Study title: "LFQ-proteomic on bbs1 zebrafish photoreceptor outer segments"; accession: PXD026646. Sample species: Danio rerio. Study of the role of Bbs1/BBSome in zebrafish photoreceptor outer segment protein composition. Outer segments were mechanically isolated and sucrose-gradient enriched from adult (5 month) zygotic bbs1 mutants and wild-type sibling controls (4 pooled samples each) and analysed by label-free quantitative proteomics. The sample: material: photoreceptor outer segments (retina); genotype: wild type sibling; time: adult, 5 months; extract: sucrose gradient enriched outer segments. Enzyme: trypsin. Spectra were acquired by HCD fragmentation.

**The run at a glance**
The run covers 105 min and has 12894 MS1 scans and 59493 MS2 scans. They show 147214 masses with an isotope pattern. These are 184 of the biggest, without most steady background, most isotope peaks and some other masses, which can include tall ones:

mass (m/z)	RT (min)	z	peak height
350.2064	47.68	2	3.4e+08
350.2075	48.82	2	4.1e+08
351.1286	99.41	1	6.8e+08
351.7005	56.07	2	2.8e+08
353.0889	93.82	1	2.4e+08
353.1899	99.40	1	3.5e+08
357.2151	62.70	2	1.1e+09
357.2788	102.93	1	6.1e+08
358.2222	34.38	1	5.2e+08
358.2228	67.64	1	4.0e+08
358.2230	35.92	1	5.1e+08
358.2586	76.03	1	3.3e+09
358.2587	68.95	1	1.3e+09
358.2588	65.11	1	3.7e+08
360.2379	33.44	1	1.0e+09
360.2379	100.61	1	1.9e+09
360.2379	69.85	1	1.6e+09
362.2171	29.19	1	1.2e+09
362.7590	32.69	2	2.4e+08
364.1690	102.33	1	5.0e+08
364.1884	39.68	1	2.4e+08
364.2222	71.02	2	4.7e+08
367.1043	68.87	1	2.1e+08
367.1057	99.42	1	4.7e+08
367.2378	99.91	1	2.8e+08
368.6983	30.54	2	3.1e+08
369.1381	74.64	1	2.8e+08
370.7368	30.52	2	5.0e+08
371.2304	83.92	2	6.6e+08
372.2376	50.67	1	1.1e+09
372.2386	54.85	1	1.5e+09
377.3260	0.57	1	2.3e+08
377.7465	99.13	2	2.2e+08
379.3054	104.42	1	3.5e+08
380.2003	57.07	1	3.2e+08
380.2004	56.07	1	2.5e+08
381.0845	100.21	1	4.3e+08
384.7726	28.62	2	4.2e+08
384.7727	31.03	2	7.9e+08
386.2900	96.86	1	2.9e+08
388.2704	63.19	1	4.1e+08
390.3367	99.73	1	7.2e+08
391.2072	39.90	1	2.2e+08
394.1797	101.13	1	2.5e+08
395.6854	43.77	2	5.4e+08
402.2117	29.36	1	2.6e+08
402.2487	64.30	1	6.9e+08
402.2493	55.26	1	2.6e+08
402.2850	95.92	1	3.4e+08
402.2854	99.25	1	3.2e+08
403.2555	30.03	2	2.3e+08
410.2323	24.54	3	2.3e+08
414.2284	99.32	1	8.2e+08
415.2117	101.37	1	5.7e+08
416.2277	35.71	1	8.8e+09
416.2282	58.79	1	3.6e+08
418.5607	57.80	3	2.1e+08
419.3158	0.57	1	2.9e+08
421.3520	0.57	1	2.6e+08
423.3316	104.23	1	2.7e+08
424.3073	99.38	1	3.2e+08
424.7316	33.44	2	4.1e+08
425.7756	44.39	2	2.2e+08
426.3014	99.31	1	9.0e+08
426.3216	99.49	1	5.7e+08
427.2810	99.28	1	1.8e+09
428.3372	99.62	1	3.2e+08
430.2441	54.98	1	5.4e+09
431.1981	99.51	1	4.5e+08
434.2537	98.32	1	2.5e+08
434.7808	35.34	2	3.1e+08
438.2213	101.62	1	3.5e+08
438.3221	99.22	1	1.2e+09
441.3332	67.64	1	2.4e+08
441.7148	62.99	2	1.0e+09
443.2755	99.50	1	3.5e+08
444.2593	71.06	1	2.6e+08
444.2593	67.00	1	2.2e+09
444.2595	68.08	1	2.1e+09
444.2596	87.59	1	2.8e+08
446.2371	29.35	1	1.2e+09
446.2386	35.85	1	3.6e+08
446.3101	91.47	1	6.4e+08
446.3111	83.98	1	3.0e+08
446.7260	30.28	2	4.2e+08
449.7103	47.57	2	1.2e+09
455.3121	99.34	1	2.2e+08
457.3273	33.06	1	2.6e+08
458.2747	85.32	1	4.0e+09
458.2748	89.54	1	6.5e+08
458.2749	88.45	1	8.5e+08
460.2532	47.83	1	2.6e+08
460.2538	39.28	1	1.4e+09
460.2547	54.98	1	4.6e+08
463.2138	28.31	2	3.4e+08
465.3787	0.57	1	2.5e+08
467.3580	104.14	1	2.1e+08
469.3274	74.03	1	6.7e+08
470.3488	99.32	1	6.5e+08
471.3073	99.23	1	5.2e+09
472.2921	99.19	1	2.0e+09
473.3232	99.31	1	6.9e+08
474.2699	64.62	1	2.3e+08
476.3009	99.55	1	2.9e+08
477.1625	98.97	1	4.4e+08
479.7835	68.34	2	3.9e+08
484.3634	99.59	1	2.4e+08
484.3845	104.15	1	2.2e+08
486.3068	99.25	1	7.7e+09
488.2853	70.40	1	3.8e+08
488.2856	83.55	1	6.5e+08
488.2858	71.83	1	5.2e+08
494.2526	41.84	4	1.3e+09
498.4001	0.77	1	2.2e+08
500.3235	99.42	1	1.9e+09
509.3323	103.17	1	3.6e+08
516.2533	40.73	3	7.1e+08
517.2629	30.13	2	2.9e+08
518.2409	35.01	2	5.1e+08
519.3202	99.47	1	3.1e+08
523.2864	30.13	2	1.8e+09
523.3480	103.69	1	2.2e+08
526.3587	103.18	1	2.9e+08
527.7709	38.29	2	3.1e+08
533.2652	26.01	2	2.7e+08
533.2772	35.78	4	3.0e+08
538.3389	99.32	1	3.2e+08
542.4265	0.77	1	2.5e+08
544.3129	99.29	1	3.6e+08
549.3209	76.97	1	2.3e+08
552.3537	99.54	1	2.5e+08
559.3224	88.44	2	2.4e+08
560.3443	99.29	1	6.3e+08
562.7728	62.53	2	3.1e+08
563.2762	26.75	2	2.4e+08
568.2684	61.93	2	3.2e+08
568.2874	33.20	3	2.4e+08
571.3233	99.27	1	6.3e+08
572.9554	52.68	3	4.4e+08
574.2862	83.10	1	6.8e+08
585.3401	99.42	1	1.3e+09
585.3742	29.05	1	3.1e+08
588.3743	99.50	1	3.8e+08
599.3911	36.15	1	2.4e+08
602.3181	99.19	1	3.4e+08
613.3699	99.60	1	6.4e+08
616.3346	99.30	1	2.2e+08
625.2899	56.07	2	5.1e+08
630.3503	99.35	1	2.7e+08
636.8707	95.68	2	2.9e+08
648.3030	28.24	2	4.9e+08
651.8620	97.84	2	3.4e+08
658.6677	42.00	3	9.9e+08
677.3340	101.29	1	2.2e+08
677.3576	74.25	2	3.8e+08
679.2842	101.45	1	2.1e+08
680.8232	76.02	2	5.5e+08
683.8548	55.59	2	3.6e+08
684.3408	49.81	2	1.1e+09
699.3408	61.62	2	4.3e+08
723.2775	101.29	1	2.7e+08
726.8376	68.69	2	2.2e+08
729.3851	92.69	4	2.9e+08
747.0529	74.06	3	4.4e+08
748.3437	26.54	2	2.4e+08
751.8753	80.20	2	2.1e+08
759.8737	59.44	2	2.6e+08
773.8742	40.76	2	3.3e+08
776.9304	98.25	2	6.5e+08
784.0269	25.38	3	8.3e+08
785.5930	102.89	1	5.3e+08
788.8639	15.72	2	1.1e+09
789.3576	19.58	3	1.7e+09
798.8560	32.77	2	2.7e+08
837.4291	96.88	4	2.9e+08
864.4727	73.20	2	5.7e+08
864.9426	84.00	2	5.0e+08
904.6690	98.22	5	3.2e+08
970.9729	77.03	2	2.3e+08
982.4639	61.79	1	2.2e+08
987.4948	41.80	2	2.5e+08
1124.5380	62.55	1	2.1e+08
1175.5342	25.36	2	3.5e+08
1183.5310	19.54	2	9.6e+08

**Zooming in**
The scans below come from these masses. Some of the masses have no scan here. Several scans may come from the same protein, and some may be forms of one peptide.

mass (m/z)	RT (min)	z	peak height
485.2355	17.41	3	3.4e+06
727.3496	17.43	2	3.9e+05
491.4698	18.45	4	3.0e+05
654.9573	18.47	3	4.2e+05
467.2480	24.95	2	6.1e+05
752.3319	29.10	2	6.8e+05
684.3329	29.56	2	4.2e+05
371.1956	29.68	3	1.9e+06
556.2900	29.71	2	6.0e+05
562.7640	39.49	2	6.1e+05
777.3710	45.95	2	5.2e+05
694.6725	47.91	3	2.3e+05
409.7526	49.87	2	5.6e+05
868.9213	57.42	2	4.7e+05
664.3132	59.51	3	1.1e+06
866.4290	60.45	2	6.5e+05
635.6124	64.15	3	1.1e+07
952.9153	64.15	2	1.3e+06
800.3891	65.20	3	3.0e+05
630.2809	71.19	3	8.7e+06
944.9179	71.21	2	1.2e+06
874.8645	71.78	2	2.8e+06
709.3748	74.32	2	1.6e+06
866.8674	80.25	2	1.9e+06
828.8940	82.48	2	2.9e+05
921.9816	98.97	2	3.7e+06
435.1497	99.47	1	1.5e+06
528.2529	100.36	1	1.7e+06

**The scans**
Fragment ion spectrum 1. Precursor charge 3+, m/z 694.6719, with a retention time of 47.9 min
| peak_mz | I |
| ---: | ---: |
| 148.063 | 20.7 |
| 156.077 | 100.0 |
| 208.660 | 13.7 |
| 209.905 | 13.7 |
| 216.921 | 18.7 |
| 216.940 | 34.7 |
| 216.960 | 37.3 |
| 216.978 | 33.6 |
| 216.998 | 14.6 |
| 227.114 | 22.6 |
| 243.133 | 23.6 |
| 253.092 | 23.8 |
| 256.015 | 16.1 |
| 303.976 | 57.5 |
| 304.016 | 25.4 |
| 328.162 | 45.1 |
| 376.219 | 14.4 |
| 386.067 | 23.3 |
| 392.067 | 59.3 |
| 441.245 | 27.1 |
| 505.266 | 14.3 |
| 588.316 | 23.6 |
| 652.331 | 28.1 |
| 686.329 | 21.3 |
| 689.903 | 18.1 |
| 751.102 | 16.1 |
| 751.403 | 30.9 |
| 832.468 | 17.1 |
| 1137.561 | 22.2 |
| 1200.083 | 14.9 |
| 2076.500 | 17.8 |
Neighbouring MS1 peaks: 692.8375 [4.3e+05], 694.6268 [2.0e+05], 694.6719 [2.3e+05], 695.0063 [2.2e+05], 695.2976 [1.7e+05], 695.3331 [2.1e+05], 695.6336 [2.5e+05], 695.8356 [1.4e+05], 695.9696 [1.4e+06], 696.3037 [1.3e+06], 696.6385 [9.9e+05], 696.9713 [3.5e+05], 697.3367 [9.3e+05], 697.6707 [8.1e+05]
Fragment annotation: y3 at 376.219; y4 at 505.266; y5 at 652.331; y6 at 751.403; b2 at 243.133; y7-H2O at 832.468
Peptide matches:
1. LEEREAGTTEDVVFEQTK with an M+1 precursor (90%)
Protein: Triosephosphate isomerase A (tpi1a, Q1MTI4)

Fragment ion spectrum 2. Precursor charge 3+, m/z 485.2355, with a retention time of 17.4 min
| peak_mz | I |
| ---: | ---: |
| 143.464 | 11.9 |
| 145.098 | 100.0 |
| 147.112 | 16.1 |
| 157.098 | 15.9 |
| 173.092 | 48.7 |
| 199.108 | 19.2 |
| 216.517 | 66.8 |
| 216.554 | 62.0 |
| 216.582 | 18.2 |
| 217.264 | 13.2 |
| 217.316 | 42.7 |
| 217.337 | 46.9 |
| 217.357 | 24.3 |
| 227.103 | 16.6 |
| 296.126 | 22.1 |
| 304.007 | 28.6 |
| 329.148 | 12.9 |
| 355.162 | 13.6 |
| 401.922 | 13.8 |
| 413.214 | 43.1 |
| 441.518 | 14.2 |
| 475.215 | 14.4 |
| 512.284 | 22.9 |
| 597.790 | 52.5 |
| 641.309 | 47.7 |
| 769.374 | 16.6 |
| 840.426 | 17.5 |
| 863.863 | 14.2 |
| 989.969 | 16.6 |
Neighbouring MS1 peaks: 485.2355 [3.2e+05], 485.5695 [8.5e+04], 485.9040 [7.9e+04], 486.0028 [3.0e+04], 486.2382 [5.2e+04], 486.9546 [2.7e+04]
Fragment annotation: y1 at 147.112; y3 at 413.214; y4 at 512.284; y6 at 769.374; y7 at 840.426; y10++ at 597.790; y11++ at 641.309; b2 at 173.092; a2 at 145.098; int(PE-CO) at 199.108; int(PE) at 227.103; int(EQA) at 329.148; int(PEQ) at 355.162
Peptide matches:
1. TASPEQAQEVHEK (99%)
Protein: Triosephosphate isomerase A (tpi1a, Q1MTI4)

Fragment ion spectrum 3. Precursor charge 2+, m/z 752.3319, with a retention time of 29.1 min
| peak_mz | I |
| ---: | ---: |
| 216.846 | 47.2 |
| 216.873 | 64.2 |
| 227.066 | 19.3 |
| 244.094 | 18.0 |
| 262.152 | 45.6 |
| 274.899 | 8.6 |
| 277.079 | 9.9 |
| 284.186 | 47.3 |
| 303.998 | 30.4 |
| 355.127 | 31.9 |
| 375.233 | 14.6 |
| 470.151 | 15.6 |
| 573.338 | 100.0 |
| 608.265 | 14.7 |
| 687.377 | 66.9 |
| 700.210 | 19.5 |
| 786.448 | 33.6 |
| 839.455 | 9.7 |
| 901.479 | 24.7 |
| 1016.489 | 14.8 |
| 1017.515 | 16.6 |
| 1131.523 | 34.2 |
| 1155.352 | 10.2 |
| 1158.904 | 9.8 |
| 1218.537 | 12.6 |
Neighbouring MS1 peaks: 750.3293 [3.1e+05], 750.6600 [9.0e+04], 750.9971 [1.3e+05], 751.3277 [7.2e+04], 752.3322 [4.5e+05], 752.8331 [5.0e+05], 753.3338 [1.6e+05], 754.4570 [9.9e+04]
Fragment annotation: y2 at 262.152; y3 at 375.233; y5 at 573.338; y6 at 687.377; y7 at 786.448; y8 at 901.479; y9 at 1016.489; y10 at 1131.523; b2-H2O at 227.066; b3-H2O at 355.127; b4-H2O at 470.151; b6-H2O at 700.210; int(DQ) at 244.094
Peptide matches:
1. EDQDDDVNPTISR (99%)
Protein: Rp1-like 1b (rp1l1b, E7F542)

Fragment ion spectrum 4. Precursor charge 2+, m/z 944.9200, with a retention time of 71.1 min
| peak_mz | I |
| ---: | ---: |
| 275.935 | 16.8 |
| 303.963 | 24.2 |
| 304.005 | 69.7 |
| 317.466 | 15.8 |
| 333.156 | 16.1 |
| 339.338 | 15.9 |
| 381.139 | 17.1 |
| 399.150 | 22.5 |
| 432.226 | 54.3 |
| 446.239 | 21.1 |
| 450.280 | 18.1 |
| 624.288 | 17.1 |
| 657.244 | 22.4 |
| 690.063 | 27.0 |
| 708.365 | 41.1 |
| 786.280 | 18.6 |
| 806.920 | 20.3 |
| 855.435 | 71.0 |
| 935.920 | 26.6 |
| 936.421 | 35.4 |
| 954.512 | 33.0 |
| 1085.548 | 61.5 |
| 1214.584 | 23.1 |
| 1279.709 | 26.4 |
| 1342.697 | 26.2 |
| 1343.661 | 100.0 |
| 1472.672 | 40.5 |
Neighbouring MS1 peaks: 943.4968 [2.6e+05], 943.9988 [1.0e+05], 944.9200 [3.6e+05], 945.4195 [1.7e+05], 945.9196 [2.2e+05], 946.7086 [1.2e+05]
Fragment annotation: y3 at 450.280; y5 at 708.365; y6 at 855.435; y7 at 954.512; y8 at 1085.548; y9 at 1214.584; y11 at 1472.672; b4-H2O at 399.150; b6-H2O at 657.244; b7-H2O at 786.280; precursor-H2O++ at 935.920; precursor-H2O++ isotope at 936.421
Peptide matches:
1. ESEAEEEMVFEEFKR (99%)
Protein: S-arrestin (saga, Q6NUV2)

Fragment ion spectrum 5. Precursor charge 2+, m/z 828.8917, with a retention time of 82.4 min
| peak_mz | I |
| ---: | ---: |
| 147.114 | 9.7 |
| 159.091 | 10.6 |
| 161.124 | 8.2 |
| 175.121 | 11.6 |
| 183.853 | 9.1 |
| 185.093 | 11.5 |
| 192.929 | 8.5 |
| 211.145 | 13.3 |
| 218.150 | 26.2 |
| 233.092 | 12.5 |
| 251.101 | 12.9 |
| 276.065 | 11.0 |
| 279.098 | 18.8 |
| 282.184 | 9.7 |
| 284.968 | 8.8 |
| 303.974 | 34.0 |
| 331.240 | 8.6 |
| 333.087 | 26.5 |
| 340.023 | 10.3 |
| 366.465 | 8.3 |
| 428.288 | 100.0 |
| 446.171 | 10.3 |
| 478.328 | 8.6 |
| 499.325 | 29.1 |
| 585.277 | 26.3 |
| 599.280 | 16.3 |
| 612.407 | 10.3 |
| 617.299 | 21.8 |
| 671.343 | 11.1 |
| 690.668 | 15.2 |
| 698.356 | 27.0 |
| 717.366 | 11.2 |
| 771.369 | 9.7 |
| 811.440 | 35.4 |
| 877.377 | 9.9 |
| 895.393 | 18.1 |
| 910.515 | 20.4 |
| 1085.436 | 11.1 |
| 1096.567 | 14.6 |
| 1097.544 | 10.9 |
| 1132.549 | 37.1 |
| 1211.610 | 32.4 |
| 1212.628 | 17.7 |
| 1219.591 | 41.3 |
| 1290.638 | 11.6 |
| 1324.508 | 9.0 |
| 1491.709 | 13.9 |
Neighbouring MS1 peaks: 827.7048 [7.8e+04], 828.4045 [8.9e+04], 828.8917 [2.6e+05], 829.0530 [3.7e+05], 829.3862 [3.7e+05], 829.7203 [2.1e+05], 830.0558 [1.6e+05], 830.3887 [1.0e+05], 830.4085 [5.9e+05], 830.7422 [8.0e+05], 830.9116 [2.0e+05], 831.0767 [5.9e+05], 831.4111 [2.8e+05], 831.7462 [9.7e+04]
Fragment annotation: y1 at 175.121; y5 at 585.277; y6 at 698.356; y7 at 811.440; y8 at 910.515; y10 at 1211.610; y13++ at 771.369; b2 at 276.065; b3 at 333.087; b4 at 446.171; W immonium at 159.091
Peptide matches:
1. DC(cam)GIDWVILGHSER (99%)
Protein: Triosephosphate isomerase A (tpi1a, Q1MTI4)

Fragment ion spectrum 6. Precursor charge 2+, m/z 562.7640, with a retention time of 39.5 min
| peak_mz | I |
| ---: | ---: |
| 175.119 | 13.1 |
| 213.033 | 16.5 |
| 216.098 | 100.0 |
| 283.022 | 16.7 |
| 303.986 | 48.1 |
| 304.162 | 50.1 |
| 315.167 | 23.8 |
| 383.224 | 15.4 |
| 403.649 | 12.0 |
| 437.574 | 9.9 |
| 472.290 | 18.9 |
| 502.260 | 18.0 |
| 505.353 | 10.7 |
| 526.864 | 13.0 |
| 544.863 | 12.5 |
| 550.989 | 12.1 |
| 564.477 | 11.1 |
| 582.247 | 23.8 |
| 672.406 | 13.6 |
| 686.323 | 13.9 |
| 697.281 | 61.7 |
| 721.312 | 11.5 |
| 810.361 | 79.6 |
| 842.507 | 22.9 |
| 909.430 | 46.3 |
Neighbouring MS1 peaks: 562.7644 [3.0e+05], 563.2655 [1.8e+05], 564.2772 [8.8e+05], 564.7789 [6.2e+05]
Fragment annotation: y1 at 175.119; y2 at 304.162; y4 at 582.247; y5 at 697.281; y6 at 810.361; y7 at 909.430; b2 at 216.098; b3 at 315.167
Peptide matches:
1. TNVLDYDER (99%)
Protein: Rp1-like 1b (rp1l1b, E7F542)

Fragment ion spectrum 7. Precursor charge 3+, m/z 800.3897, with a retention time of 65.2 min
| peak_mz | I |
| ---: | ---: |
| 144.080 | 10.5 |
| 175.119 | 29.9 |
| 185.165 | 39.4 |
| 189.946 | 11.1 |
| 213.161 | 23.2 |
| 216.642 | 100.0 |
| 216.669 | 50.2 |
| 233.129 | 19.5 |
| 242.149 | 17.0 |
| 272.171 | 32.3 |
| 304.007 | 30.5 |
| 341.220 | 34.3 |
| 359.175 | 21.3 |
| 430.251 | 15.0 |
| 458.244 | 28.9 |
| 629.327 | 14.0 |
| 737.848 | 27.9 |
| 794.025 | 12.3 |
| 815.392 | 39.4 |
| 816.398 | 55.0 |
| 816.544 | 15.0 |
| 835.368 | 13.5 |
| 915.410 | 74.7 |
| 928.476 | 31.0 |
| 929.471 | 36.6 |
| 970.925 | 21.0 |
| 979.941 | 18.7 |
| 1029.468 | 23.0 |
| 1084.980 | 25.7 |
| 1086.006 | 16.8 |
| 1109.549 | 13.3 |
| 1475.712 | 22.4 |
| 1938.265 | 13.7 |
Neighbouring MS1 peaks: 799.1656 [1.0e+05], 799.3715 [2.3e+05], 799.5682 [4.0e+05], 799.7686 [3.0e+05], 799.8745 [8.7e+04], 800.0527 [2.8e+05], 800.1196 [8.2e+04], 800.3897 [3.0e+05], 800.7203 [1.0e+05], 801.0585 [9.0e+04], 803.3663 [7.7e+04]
Fragment annotation: y1 at 175.119; y12++ at 737.848; y15++ at 915.410; y16++ at 979.941; y17++ at 1029.468; b2 at 213.161; b3 at 341.220; y16-H2O++ at 970.925; y18-NH3++ at 1084.980; a2 at 185.165; int(IMN) at 359.175
Peptide matches:
1. VLQVEPEEPDDKEEIMNIDR with an M+1 precursor (90%)
Protein: Rp1-like 1b (rp1l1b, E7F542)

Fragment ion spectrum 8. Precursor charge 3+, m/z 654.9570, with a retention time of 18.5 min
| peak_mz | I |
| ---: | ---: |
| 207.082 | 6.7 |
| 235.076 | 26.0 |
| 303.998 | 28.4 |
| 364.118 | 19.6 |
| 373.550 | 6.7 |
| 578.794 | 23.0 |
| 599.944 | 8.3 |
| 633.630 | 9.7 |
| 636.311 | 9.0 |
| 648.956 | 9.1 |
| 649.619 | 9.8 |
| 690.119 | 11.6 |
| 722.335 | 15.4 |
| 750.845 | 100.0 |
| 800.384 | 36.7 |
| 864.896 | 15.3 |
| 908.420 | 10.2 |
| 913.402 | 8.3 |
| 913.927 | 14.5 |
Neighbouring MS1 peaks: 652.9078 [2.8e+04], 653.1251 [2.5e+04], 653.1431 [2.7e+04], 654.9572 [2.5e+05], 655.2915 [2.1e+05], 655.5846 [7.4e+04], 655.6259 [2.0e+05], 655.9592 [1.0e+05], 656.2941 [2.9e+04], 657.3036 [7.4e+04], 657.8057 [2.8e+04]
Fragment annotation: y11++ at 578.794; y12++ at 636.311; y14++ at 722.335; y15++ at 750.845; y16++ at 800.384; y17++ at 864.896; y18++ at 908.420; b2 at 235.076; b3 at 364.118; a2 at 207.082; precursor-CH4SO+++ at 633.630; precursor-H2O+++ at 648.956
Peptide matches:
1. M(ox)SEVGGDDDRSSAVHAASR (90%)
Protein: Rp1-like 1b (rp1l1b, E7F542)

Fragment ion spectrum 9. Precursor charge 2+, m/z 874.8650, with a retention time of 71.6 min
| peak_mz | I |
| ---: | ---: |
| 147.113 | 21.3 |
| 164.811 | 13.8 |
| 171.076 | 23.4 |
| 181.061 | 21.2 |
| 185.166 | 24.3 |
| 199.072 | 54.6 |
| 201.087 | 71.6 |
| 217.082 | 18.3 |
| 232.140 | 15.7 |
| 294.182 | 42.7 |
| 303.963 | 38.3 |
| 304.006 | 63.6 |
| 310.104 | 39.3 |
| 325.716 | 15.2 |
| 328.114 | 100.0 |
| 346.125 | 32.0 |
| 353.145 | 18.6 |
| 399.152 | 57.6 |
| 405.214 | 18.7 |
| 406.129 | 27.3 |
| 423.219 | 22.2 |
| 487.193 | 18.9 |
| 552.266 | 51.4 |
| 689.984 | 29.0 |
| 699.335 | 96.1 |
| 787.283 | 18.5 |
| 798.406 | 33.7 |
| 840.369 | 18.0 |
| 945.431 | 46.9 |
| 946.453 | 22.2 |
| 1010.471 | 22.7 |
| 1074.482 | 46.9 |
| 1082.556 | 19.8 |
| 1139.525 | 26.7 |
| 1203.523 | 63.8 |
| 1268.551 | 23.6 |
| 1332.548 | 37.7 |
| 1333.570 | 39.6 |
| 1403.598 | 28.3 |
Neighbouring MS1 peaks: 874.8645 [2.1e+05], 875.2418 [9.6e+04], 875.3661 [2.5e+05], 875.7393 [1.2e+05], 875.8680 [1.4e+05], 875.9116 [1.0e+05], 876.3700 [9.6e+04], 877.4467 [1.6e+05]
Compared with scan 4, this peptide measures about 140.11 Da lighter. Shifted by that mass: scan 4's y8 to 945.431 (y7 here), y9 to 1074.482 (y8 here), y11 to 1332.548 (y10 here).
Fragment annotation: y1 at 147.113; y2 at 294.182; y3 at 423.219; y4 at 552.266; y5 at 699.335; y6 at 798.406; y7 at 945.431; y8 at 1074.482; y9 at 1203.523; y10 at 1332.548; y11 at 1403.598; b2 at 217.082; b3 at 346.125; y3-H2O at 405.214; y9-CH4SO at 1139.525; b2-H2O at 199.072; b3-H2O at 328.114; b4-H2O at 399.152; int(EA) at 201.087; int(EEM(ox)) at 406.129
Peptide matches:
1. ESEAEEEM(ox)VFEEFK (99%)
Protein: S-arrestin (saga, Q6NUV2)

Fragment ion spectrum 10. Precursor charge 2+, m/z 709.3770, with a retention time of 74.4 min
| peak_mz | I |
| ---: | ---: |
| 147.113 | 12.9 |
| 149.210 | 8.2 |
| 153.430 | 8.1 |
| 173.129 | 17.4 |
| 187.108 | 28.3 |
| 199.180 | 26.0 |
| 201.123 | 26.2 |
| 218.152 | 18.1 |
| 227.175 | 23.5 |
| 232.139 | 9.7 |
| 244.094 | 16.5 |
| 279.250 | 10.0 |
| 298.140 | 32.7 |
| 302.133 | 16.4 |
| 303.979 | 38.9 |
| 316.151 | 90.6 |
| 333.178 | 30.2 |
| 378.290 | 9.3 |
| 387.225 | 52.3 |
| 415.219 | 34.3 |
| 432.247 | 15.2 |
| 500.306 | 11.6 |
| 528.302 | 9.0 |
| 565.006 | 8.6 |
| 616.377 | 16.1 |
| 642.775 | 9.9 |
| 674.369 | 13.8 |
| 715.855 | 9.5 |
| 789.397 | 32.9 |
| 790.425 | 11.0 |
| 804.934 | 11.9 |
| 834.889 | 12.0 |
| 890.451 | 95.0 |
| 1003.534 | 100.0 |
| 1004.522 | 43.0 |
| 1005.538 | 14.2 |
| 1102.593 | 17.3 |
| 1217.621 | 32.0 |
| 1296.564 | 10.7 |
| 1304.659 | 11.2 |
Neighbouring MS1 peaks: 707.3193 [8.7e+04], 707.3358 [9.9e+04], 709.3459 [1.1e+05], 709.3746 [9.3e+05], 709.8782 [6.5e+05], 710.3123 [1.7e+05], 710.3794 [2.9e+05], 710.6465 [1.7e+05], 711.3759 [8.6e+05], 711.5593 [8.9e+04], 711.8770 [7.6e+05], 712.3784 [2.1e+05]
Fragment annotation: y1 at 147.113; y2 at 218.152; y3 at 333.178; y4 at 432.247; y6 at 674.369; y7 at 789.397; y8 at 890.451; y9 at 1003.534; y10 at 1102.593; y11 at 1217.621; y12 at 1304.659; b2 at 201.123; b3 at 316.151; b4 at 415.219; b5 at 528.302; b3-H2O at 298.140; a2 at 173.129; a4 at 387.225; a5 at 500.306; int(SDV) at 302.133
Peptide matches:
1. LSDVLTDELVDAK (99%)
Protein: Rp1-like 1b (rp1l1b, E7F542)

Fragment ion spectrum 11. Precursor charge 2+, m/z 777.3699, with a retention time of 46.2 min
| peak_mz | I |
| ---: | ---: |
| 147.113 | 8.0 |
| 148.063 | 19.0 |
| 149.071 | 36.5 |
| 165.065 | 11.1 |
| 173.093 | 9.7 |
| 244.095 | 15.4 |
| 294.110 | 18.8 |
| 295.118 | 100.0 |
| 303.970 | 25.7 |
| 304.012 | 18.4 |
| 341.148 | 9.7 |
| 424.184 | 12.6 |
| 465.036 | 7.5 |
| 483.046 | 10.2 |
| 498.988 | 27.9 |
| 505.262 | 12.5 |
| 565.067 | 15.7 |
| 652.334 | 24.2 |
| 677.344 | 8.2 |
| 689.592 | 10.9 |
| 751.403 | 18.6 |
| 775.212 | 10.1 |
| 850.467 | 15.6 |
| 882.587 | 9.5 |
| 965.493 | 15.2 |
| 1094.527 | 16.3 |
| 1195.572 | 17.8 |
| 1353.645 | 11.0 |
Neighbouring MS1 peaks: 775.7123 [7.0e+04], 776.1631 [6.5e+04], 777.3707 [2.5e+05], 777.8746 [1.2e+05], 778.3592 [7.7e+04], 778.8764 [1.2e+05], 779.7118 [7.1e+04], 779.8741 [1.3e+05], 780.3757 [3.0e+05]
Fragment annotation: y1 at 147.113; y4 at 505.262; y5 at 652.334; y6 at 751.403; y7 at 850.467; y8 at 965.493; y9 at 1094.527; y10 at 1195.572; y12 at 1353.645; b4-H2O at 341.148; a2 at 173.093
Peptide matches:
1. EAGTTEDVVFEQTK (99%)
Protein: Triosephosphate isomerase A (tpi1a, Q1MTI4)

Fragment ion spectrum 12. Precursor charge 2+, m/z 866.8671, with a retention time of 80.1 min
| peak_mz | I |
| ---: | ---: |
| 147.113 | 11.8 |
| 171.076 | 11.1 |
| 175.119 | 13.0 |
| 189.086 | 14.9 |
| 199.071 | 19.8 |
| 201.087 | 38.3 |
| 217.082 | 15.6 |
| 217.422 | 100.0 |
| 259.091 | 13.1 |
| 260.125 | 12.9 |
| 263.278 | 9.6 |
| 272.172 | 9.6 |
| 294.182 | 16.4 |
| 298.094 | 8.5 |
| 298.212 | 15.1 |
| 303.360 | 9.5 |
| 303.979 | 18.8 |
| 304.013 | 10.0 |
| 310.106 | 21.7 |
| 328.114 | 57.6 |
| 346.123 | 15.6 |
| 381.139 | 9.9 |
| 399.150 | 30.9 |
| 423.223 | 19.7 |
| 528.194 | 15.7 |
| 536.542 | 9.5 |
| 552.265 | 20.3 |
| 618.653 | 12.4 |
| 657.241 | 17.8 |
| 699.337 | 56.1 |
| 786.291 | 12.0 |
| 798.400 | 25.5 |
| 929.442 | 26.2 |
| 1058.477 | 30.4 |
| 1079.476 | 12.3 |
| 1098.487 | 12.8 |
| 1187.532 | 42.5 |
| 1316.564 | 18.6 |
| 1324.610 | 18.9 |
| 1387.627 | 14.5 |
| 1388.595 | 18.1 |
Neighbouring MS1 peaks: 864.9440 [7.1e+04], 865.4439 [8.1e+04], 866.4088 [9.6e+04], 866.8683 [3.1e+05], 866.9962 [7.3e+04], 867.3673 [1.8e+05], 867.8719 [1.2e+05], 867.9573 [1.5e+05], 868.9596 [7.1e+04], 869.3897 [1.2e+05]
Compared with scan 9, the neutral mass is about 16.00 Da lighter. Shared peaks include that scan's b2, b3, y1, y2, y3, y4, y5 and y6. Shifted by that mass: scan 9's y7 to 929.442, y8 to 1058.477, y9 to 1187.532, y10 to 1316.564, y11 to 1387.627.
Fragment annotation: y1 at 147.113; y2 at 294.182; y3 at 423.223; y4 at 552.265; y5 at 699.337; y6 at 798.400; y7 at 929.442; y8 at 1058.477; y9 at 1187.532; y10 at 1316.564; y11 at 1387.627; b2 at 217.082; b3 at 346.123; b2-H2O at 199.071; b3-H2O at 328.114; b4-H2O at 399.150; b5-H2O at 528.194; b6-H2O at 657.241; b7-H2O at 786.291; a2 at 189.086; int(EA) at 201.087; int(EE) at 259.091
Peptide matches:
1. ESEAEEEMVFEEFK (99%)
Protein: S-arrestin (saga, Q6NUV2)

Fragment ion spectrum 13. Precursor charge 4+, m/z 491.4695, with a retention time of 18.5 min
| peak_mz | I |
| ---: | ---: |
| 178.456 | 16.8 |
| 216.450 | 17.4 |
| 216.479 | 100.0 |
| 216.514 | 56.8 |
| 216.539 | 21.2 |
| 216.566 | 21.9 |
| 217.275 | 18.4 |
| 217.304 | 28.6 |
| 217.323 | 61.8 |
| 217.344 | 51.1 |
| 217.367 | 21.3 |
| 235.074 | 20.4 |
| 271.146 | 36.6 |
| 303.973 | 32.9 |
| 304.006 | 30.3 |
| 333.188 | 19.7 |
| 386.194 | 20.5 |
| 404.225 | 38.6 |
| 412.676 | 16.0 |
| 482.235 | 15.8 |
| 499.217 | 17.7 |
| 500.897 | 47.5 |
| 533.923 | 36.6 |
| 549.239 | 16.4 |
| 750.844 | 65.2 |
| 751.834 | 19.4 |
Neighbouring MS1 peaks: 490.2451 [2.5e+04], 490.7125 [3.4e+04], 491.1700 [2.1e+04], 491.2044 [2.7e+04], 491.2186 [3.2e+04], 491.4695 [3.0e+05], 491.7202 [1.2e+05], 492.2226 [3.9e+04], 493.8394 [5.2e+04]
Fragment annotation: y3 at 333.188; y4 at 404.225; y5++ at 271.146; y11+++ at 386.194; y15++ at 750.844; y15+++ at 500.897; y16+++ at 533.923; b2 at 235.074
Peptide matches:
1. M(ox)SEVGGDDDRSSAVHAASR (90%)
Protein: Rp1-like 1b (rp1l1b, E7F542)

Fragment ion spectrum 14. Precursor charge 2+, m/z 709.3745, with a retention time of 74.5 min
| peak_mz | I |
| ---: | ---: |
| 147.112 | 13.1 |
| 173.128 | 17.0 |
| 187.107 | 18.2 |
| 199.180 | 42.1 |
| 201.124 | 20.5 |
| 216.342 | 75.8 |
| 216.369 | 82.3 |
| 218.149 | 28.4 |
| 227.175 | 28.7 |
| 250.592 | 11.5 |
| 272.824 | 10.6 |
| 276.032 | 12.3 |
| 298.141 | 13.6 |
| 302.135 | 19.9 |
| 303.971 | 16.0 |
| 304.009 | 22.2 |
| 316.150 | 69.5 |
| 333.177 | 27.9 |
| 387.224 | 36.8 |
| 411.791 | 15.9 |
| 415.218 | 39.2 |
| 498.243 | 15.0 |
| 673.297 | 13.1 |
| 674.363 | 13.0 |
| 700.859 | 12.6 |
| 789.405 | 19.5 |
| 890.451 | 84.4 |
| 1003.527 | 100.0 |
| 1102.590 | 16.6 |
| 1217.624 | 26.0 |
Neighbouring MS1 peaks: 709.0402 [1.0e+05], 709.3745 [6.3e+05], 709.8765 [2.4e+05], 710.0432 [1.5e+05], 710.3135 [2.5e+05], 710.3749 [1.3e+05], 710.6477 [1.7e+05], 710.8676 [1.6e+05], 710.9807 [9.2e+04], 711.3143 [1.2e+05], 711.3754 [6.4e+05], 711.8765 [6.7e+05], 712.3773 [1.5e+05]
Same precursor as scan 10 and at about the same time. The peaks in common include scan 10's y2, y3, y6, y7, y8, y9, y10 and y11.
Fragment annotation: y1 at 147.112; y2 at 218.149; y3 at 333.177; y6 at 674.363; y7 at 789.405; y8 at 890.451; y9 at 1003.527; y10 at 1102.590; y11 at 1217.624; b2 at 201.124; b3 at 316.150; b4 at 415.218; b3-H2O at 298.141; a2 at 173.128; a4 at 387.224; precursor-NH3++ at 700.859; int(SDV) at 302.135
Peptide matches:
1. LSDVLTDELVDAK (99%)
Protein: Rp1-like 1b (rp1l1b, E7F542)

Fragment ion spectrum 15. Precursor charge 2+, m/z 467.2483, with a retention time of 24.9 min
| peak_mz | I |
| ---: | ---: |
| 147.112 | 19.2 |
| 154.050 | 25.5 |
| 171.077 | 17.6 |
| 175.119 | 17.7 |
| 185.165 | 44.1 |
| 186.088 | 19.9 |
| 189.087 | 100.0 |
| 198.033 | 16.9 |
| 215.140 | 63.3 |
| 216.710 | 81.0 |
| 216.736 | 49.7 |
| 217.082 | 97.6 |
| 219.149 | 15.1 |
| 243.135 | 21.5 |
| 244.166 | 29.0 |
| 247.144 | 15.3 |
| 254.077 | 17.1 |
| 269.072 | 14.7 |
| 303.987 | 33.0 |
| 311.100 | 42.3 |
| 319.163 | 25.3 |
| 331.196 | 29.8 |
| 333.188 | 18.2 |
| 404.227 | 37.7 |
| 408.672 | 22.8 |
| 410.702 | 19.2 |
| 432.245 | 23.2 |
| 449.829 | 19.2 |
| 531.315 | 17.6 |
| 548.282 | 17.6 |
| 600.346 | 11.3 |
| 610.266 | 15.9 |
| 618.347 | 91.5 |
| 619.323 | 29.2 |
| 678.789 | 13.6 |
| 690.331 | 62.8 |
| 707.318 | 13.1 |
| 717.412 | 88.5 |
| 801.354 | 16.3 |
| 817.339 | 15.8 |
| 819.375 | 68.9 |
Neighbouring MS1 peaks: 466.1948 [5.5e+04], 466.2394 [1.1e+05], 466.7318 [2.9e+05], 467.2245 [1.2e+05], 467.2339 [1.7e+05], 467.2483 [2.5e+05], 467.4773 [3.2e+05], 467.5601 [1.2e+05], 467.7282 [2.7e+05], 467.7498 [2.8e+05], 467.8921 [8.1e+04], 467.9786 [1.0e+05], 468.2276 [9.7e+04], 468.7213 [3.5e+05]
Fragment annotation: y1 at 147.112; y2 at 244.166; y3 at 331.196; y5 at 531.315; y6 at 618.347; y7 at 717.412; b2 at 217.082; b7 at 690.331; a2 at 189.087
Peptide matches:
1. SEVSSISPK (99%)
Protein: Rp1-like 1b (rp1l1b, E7F542)

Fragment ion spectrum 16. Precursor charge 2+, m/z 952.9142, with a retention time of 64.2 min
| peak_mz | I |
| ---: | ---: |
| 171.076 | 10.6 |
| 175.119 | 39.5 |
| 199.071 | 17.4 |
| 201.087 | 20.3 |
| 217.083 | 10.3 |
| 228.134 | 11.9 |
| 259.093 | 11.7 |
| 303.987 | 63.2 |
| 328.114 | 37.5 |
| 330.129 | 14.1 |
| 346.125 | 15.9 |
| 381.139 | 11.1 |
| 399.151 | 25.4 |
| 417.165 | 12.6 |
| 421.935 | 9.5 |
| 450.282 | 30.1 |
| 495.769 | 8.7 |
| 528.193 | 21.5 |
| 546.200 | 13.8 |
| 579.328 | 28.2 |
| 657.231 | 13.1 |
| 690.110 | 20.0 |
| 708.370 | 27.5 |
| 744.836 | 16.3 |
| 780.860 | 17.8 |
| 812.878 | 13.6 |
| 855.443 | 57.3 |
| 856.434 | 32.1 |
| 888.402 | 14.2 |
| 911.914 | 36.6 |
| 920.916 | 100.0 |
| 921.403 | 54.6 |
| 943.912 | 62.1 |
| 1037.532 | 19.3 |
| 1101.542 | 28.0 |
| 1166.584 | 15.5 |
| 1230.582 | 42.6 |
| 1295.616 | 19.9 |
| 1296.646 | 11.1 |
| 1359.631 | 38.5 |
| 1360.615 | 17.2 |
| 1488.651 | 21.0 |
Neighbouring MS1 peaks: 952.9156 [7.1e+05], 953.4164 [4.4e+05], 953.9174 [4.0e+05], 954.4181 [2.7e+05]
Against scan 4, this peptide measures about 15.99 Da heavier. Recurring here: that scan's y3, y5 and y6. Moved by the same mass: scan 4's y8 to 1101.542, y9 to 1230.582, y11 to 1488.651.
Fragment annotation: y1 at 175.119; y3 at 450.282; y4 at 579.328; y5 at 708.370; y6 at 855.443; y8 at 1101.542; y9 at 1230.582; y10 at 1359.631; y11 at 1488.651; y11++ at 744.836; y14++ at 888.402; b2 at 217.083; b3 at 346.125; b4 at 417.165; b5 at 546.200; y9-CH4SO at 1166.584; b2-H2O at 199.071; b3-H2O at 328.114; b4-H2O at 399.151; b5-H2O at 528.193; b6-H2O at 657.231; precursor-CH4SO++ at 920.916; precursor-H2O++ at 943.912; int(EA) at 201.087; int(EE) at 259.093; int(EAE) at 330.129
Peptide matches:
1. ESEAEEEM(ox)VFEEFKR (99%)
Protein: S-arrestin (saga, Q6NUV2)

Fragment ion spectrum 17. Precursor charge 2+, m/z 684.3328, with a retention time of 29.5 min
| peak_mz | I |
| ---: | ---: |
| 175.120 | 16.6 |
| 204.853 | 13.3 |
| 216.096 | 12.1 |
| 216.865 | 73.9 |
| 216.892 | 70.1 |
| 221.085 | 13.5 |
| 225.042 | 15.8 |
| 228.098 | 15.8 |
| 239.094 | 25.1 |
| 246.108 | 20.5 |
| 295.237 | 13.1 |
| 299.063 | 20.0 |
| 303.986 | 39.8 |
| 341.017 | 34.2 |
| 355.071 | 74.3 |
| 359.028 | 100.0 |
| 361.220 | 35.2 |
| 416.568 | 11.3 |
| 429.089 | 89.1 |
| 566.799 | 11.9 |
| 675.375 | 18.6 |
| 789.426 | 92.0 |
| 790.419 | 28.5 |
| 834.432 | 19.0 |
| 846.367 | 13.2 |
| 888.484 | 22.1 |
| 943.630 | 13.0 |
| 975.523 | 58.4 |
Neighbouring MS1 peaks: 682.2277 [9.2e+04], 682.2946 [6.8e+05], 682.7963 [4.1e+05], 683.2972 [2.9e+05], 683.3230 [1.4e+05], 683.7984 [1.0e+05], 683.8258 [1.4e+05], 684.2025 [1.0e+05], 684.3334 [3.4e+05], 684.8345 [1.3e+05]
Fragment annotation: y1 at 175.120; y3 at 361.220; y6 at 675.375; y7 at 789.426; y8 at 888.484; y9 at 975.523; b3 at 246.108; b3-H2O at 228.098
Peptide matches:
1. SSAM(ox)SVNSNISVR (99%)
Protein: Rp1-like 1b (rp1l1b, E7F542)

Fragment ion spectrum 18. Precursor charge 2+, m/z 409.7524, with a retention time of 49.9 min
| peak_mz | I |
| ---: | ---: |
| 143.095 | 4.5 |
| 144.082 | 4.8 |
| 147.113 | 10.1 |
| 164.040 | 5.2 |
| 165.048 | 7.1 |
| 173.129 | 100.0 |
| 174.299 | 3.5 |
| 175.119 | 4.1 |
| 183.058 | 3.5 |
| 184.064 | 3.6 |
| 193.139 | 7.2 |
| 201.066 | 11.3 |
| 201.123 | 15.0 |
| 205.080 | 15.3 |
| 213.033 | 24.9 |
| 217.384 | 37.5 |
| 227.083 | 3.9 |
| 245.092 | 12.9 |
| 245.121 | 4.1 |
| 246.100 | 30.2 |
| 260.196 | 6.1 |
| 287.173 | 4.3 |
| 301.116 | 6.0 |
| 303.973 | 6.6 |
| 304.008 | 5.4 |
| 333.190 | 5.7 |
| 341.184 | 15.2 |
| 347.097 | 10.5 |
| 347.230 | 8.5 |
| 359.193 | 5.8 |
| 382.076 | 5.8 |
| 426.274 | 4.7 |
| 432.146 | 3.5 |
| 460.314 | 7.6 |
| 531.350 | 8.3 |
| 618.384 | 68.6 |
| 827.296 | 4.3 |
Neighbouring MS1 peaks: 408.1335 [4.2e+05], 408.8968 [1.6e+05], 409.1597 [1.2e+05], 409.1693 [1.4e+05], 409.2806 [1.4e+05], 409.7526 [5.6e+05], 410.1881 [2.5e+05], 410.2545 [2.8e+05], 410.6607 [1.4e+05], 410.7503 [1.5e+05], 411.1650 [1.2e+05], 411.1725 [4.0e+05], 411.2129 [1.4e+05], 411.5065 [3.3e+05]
Fragment annotation: y1 at 147.113; y2 at 260.196; y3 at 347.230; y4 at 460.314; y5 at 531.350; y6 at 618.384; b2 at 201.123; b4 at 359.193; b4-H2O at 341.184; a2 at 173.129
Peptide matches:
1. SLSALSIK (99%)
Protein: Rp1-like 1b (rp1l1b, E7F542)

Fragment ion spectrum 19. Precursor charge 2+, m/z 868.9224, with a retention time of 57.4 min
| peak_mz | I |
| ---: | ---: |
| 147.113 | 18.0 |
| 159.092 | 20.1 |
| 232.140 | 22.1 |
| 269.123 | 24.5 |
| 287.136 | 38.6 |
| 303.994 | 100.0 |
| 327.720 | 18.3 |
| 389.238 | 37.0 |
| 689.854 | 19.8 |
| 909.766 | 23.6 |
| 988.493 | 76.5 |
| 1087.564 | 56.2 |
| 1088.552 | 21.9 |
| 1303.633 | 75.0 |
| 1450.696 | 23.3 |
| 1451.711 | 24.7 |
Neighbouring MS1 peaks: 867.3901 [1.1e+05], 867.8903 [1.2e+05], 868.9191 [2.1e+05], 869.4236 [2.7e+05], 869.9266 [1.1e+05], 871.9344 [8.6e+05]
Fragment annotation: y1 at 147.113; y3 at 389.238; y8 at 988.493; y9 at 1087.564; y11 at 1303.633; y12 at 1450.696; b3 at 287.136; b3-H2O at 269.123; y12 isotope at 1451.711
Peptide matches:
1. ASQFSEVNQDEILEK (90%)
Protein: Rp1-like 1b (rp1l1b, E7F542)

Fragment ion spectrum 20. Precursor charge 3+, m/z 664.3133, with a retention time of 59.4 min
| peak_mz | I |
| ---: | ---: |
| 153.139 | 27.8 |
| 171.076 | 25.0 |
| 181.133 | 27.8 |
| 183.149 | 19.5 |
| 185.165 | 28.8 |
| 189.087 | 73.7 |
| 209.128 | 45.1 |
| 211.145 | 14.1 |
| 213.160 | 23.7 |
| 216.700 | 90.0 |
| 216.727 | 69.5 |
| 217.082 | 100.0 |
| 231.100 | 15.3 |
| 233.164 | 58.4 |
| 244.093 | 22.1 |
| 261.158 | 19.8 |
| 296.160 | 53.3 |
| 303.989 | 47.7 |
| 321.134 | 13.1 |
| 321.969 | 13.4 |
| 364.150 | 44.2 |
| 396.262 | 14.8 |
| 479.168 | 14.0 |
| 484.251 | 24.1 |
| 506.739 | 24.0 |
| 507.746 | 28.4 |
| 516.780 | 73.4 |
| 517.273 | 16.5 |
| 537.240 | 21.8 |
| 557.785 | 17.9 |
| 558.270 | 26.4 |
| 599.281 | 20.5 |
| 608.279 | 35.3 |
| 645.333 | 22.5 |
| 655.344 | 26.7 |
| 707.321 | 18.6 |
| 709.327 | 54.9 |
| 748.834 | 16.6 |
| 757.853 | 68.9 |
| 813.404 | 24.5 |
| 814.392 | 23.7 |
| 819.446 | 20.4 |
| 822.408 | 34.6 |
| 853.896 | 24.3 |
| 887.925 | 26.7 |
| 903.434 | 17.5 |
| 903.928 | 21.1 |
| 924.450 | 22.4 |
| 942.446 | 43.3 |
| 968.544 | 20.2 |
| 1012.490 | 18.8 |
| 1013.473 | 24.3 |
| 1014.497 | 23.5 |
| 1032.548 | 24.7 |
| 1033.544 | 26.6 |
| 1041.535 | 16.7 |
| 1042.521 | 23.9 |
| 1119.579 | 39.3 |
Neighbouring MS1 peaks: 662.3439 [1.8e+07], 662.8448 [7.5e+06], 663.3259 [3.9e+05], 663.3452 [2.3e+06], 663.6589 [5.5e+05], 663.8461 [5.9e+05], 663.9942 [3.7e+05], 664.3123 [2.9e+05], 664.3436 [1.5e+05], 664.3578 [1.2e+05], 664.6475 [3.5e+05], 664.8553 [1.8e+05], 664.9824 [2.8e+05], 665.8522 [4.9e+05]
Fragment annotation: y4 at 484.251; y5 at 599.281; y7 at 813.404; y8 at 942.446; y9 at 1041.535; y13++ at 757.853; y14++ at 814.392; y15++ at 887.925; b2 at 217.082; b3 at 364.150; b6 at 707.321; y8-H2O at 924.450; y13-H2O++ at 748.834; a2 at 189.087
Peptide matches:
1. SEFITEDQVETIDHAEK (99%)
Protein: Rp1-like 1b (rp1l1b, E7F542)

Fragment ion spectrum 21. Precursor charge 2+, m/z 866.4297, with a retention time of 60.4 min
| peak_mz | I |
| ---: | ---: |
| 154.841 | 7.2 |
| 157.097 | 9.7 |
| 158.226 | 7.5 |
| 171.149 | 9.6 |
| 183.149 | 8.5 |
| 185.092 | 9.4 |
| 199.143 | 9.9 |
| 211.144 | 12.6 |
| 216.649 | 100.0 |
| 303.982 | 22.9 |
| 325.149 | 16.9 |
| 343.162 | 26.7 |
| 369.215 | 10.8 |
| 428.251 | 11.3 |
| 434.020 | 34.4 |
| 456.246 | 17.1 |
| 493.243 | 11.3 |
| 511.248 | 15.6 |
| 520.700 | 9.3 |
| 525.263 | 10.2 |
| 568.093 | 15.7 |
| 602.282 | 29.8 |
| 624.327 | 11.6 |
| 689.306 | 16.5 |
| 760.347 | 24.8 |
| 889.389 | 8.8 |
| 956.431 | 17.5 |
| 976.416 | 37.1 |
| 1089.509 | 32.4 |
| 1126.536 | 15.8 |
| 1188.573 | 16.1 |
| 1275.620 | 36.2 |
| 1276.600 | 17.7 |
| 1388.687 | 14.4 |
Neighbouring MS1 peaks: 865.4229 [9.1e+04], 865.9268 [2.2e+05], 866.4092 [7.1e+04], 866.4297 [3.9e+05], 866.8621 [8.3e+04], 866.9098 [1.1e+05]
Fragment annotation: y5 at 602.282; y6 at 689.306; y7 at 760.347; y8 at 889.389; y9 at 976.416; y10 at 1089.509; y11 at 1188.573; y12 at 1275.620; y13 at 1388.687; b2 at 185.092; b4 at 343.162; b5 at 456.246; b4-H2O at 325.149; b6-H2O at 525.263; b7-H2O at 624.327; a2 at 157.097; a5 at 428.251; int(PSAI) at 369.215
Peptide matches:
1. SPSAISVISEASPDENK with an M+1 precursor (99%)
Protein: Rp1-like 1b (rp1l1b, E7F542)

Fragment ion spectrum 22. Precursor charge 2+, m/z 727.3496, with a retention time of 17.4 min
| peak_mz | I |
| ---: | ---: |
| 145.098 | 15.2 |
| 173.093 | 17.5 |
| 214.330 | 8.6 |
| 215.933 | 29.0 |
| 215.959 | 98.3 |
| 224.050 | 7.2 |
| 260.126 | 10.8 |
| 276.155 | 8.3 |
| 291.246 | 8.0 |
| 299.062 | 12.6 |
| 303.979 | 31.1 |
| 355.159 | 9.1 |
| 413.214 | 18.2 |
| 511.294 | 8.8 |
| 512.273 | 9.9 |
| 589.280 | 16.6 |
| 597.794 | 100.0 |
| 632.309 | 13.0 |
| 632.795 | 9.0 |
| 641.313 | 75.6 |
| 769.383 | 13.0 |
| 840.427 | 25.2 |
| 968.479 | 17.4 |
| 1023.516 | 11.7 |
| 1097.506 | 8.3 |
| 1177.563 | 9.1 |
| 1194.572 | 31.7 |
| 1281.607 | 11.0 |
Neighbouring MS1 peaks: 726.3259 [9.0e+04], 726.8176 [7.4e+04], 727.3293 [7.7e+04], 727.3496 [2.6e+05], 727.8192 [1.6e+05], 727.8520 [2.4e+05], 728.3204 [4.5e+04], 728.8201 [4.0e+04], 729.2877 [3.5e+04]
Same neutral mass as scan 2, at another charge and at about the same time. Shared peaks include scan 2's b2, y3, y4, y6, y7 and y10++.
Fragment annotation: y2 at 276.155; y3 at 413.214; y4 at 512.273; y5 at 641.313; y6 at 769.383; y7 at 840.427; y8 at 968.479; y9 at 1097.506; y10 at 1194.572; y10++ at 597.794; y11 at 1281.607; b2 at 173.093; b3 at 260.126; y10-NH3 at 1177.563; y10-NH3++ at 589.280; y11-H2O++ at 632.309; y11-NH3++ at 632.795; a2 at 145.098; int(PEQ) at 355.159
Peptide matches:
1. TASPEQAQEVHEK (99%)
Protein: Triosephosphate isomerase A (tpi1a, Q1MTI4)

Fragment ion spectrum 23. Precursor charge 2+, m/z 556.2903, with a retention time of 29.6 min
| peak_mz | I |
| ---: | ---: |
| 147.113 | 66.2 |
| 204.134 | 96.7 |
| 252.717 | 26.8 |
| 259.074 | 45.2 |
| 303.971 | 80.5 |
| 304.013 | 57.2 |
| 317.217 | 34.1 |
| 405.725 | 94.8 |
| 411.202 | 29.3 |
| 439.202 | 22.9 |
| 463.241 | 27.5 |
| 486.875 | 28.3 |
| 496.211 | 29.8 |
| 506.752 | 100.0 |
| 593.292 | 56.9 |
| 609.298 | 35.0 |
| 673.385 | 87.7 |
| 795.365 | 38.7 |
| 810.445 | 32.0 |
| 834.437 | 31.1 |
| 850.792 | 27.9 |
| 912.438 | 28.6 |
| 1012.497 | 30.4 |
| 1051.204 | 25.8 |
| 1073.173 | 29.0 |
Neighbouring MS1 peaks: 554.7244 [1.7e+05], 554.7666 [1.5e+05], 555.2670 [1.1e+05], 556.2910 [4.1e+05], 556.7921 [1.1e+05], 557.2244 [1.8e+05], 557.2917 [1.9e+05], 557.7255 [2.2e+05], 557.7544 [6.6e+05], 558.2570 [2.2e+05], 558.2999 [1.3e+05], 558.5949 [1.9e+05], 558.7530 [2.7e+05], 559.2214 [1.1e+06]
Fragment annotation: y1 at 147.113; y2 at 204.134; y3 at 317.217; y7 at 673.385; y8 at 810.445; y8++ at 405.725; y9++ at 463.241; y10 at 1012.497; y10++ at 506.752; b4 at 439.202; b5 at 496.211; b6 at 609.298; b8 at 795.365
Peptide matches:
1. VSDHGIGELGK (99%)
Protein: Rp1-like 1b (rp1l1b, E7F542)

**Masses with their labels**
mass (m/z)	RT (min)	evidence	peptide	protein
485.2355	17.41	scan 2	TASPEQAQEVHEK	tpi1a
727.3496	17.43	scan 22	TASPEQAQEVHEK	tpi1a
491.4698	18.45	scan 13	M(ox)SEVGGDDDRSSAVHAASR	rp1l1b
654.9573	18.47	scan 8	M(ox)SEVGGDDDRSSAVHAASR	rp1l1b
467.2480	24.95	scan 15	SEVSSISPK	rp1l1b
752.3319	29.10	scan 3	EDQDDDVNPTISR	rp1l1b
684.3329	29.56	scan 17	SSAM(ox)SVNSNISVR	rp1l1b
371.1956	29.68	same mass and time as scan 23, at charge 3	VSDHGIGELGK	rp1l1b
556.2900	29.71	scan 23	VSDHGIGELGK	rp1l1b
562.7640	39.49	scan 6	TNVLDYDER	rp1l1b
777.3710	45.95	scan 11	EAGTTEDVVFEQTK	tpi1a
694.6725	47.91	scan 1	LEEREAGTTEDVVFEQTK with an M+1 precursor	tpi1a
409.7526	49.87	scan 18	SLSALSIK	rp1l1b
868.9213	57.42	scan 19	ASQFSEVNQDEILEK	rp1l1b
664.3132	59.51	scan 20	SEFITEDQVETIDHAEK	rp1l1b
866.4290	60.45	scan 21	SPSAISVISEASPDENK with an M+1 precursor	rp1l1b
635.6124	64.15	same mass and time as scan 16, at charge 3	ESEAEEEM(ox)VFEEFKR	saga
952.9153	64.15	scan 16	ESEAEEEM(ox)VFEEFKR	saga
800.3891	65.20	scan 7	VLQVEPEEPDDKEEIMNIDR with an M+1 precursor	rp1l1b
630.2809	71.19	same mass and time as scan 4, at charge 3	ESEAEEEMVFEEFKR	saga
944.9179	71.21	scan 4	ESEAEEEMVFEEFKR	saga
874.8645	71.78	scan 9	ESEAEEEM(ox)VFEEFK	saga
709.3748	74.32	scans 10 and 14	LSDVLTDELVDAK	rp1l1b
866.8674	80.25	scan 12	ESEAEEEMVFEEFK	saga
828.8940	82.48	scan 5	DC(cam)GIDWVILGHSER	tpi1a
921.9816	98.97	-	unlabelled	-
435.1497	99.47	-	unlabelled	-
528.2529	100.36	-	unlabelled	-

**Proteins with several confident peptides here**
- Scans 1, 2, 5, 11 and 22: 4 peptides of Triosephosphate isomerase A (tpi1a, Q1MTI4). These scans cover residues 85-98, 131-148 and 175-187 of its 248 residues.
- Scans 3, 6, 7, 8, 10, 13, 14, 15, 17, 18, 19, 20, 21 and 23: 12 peptides of Rp1-like 1b (rp1l1b, E7F542). These scans cover residues 472-480, 546-558, 698-705, 715-723, 750-762, 765-775, 939-953, 1066-1084, 1156-1172, 1257-1269 and 1336-1372 of its 3919 residues.
- Scans 4, 9, 12 and 16: 2 peptides of S-arrestin (saga, Q6NUV2). These scans cover residues 357-371 of its 392 residues.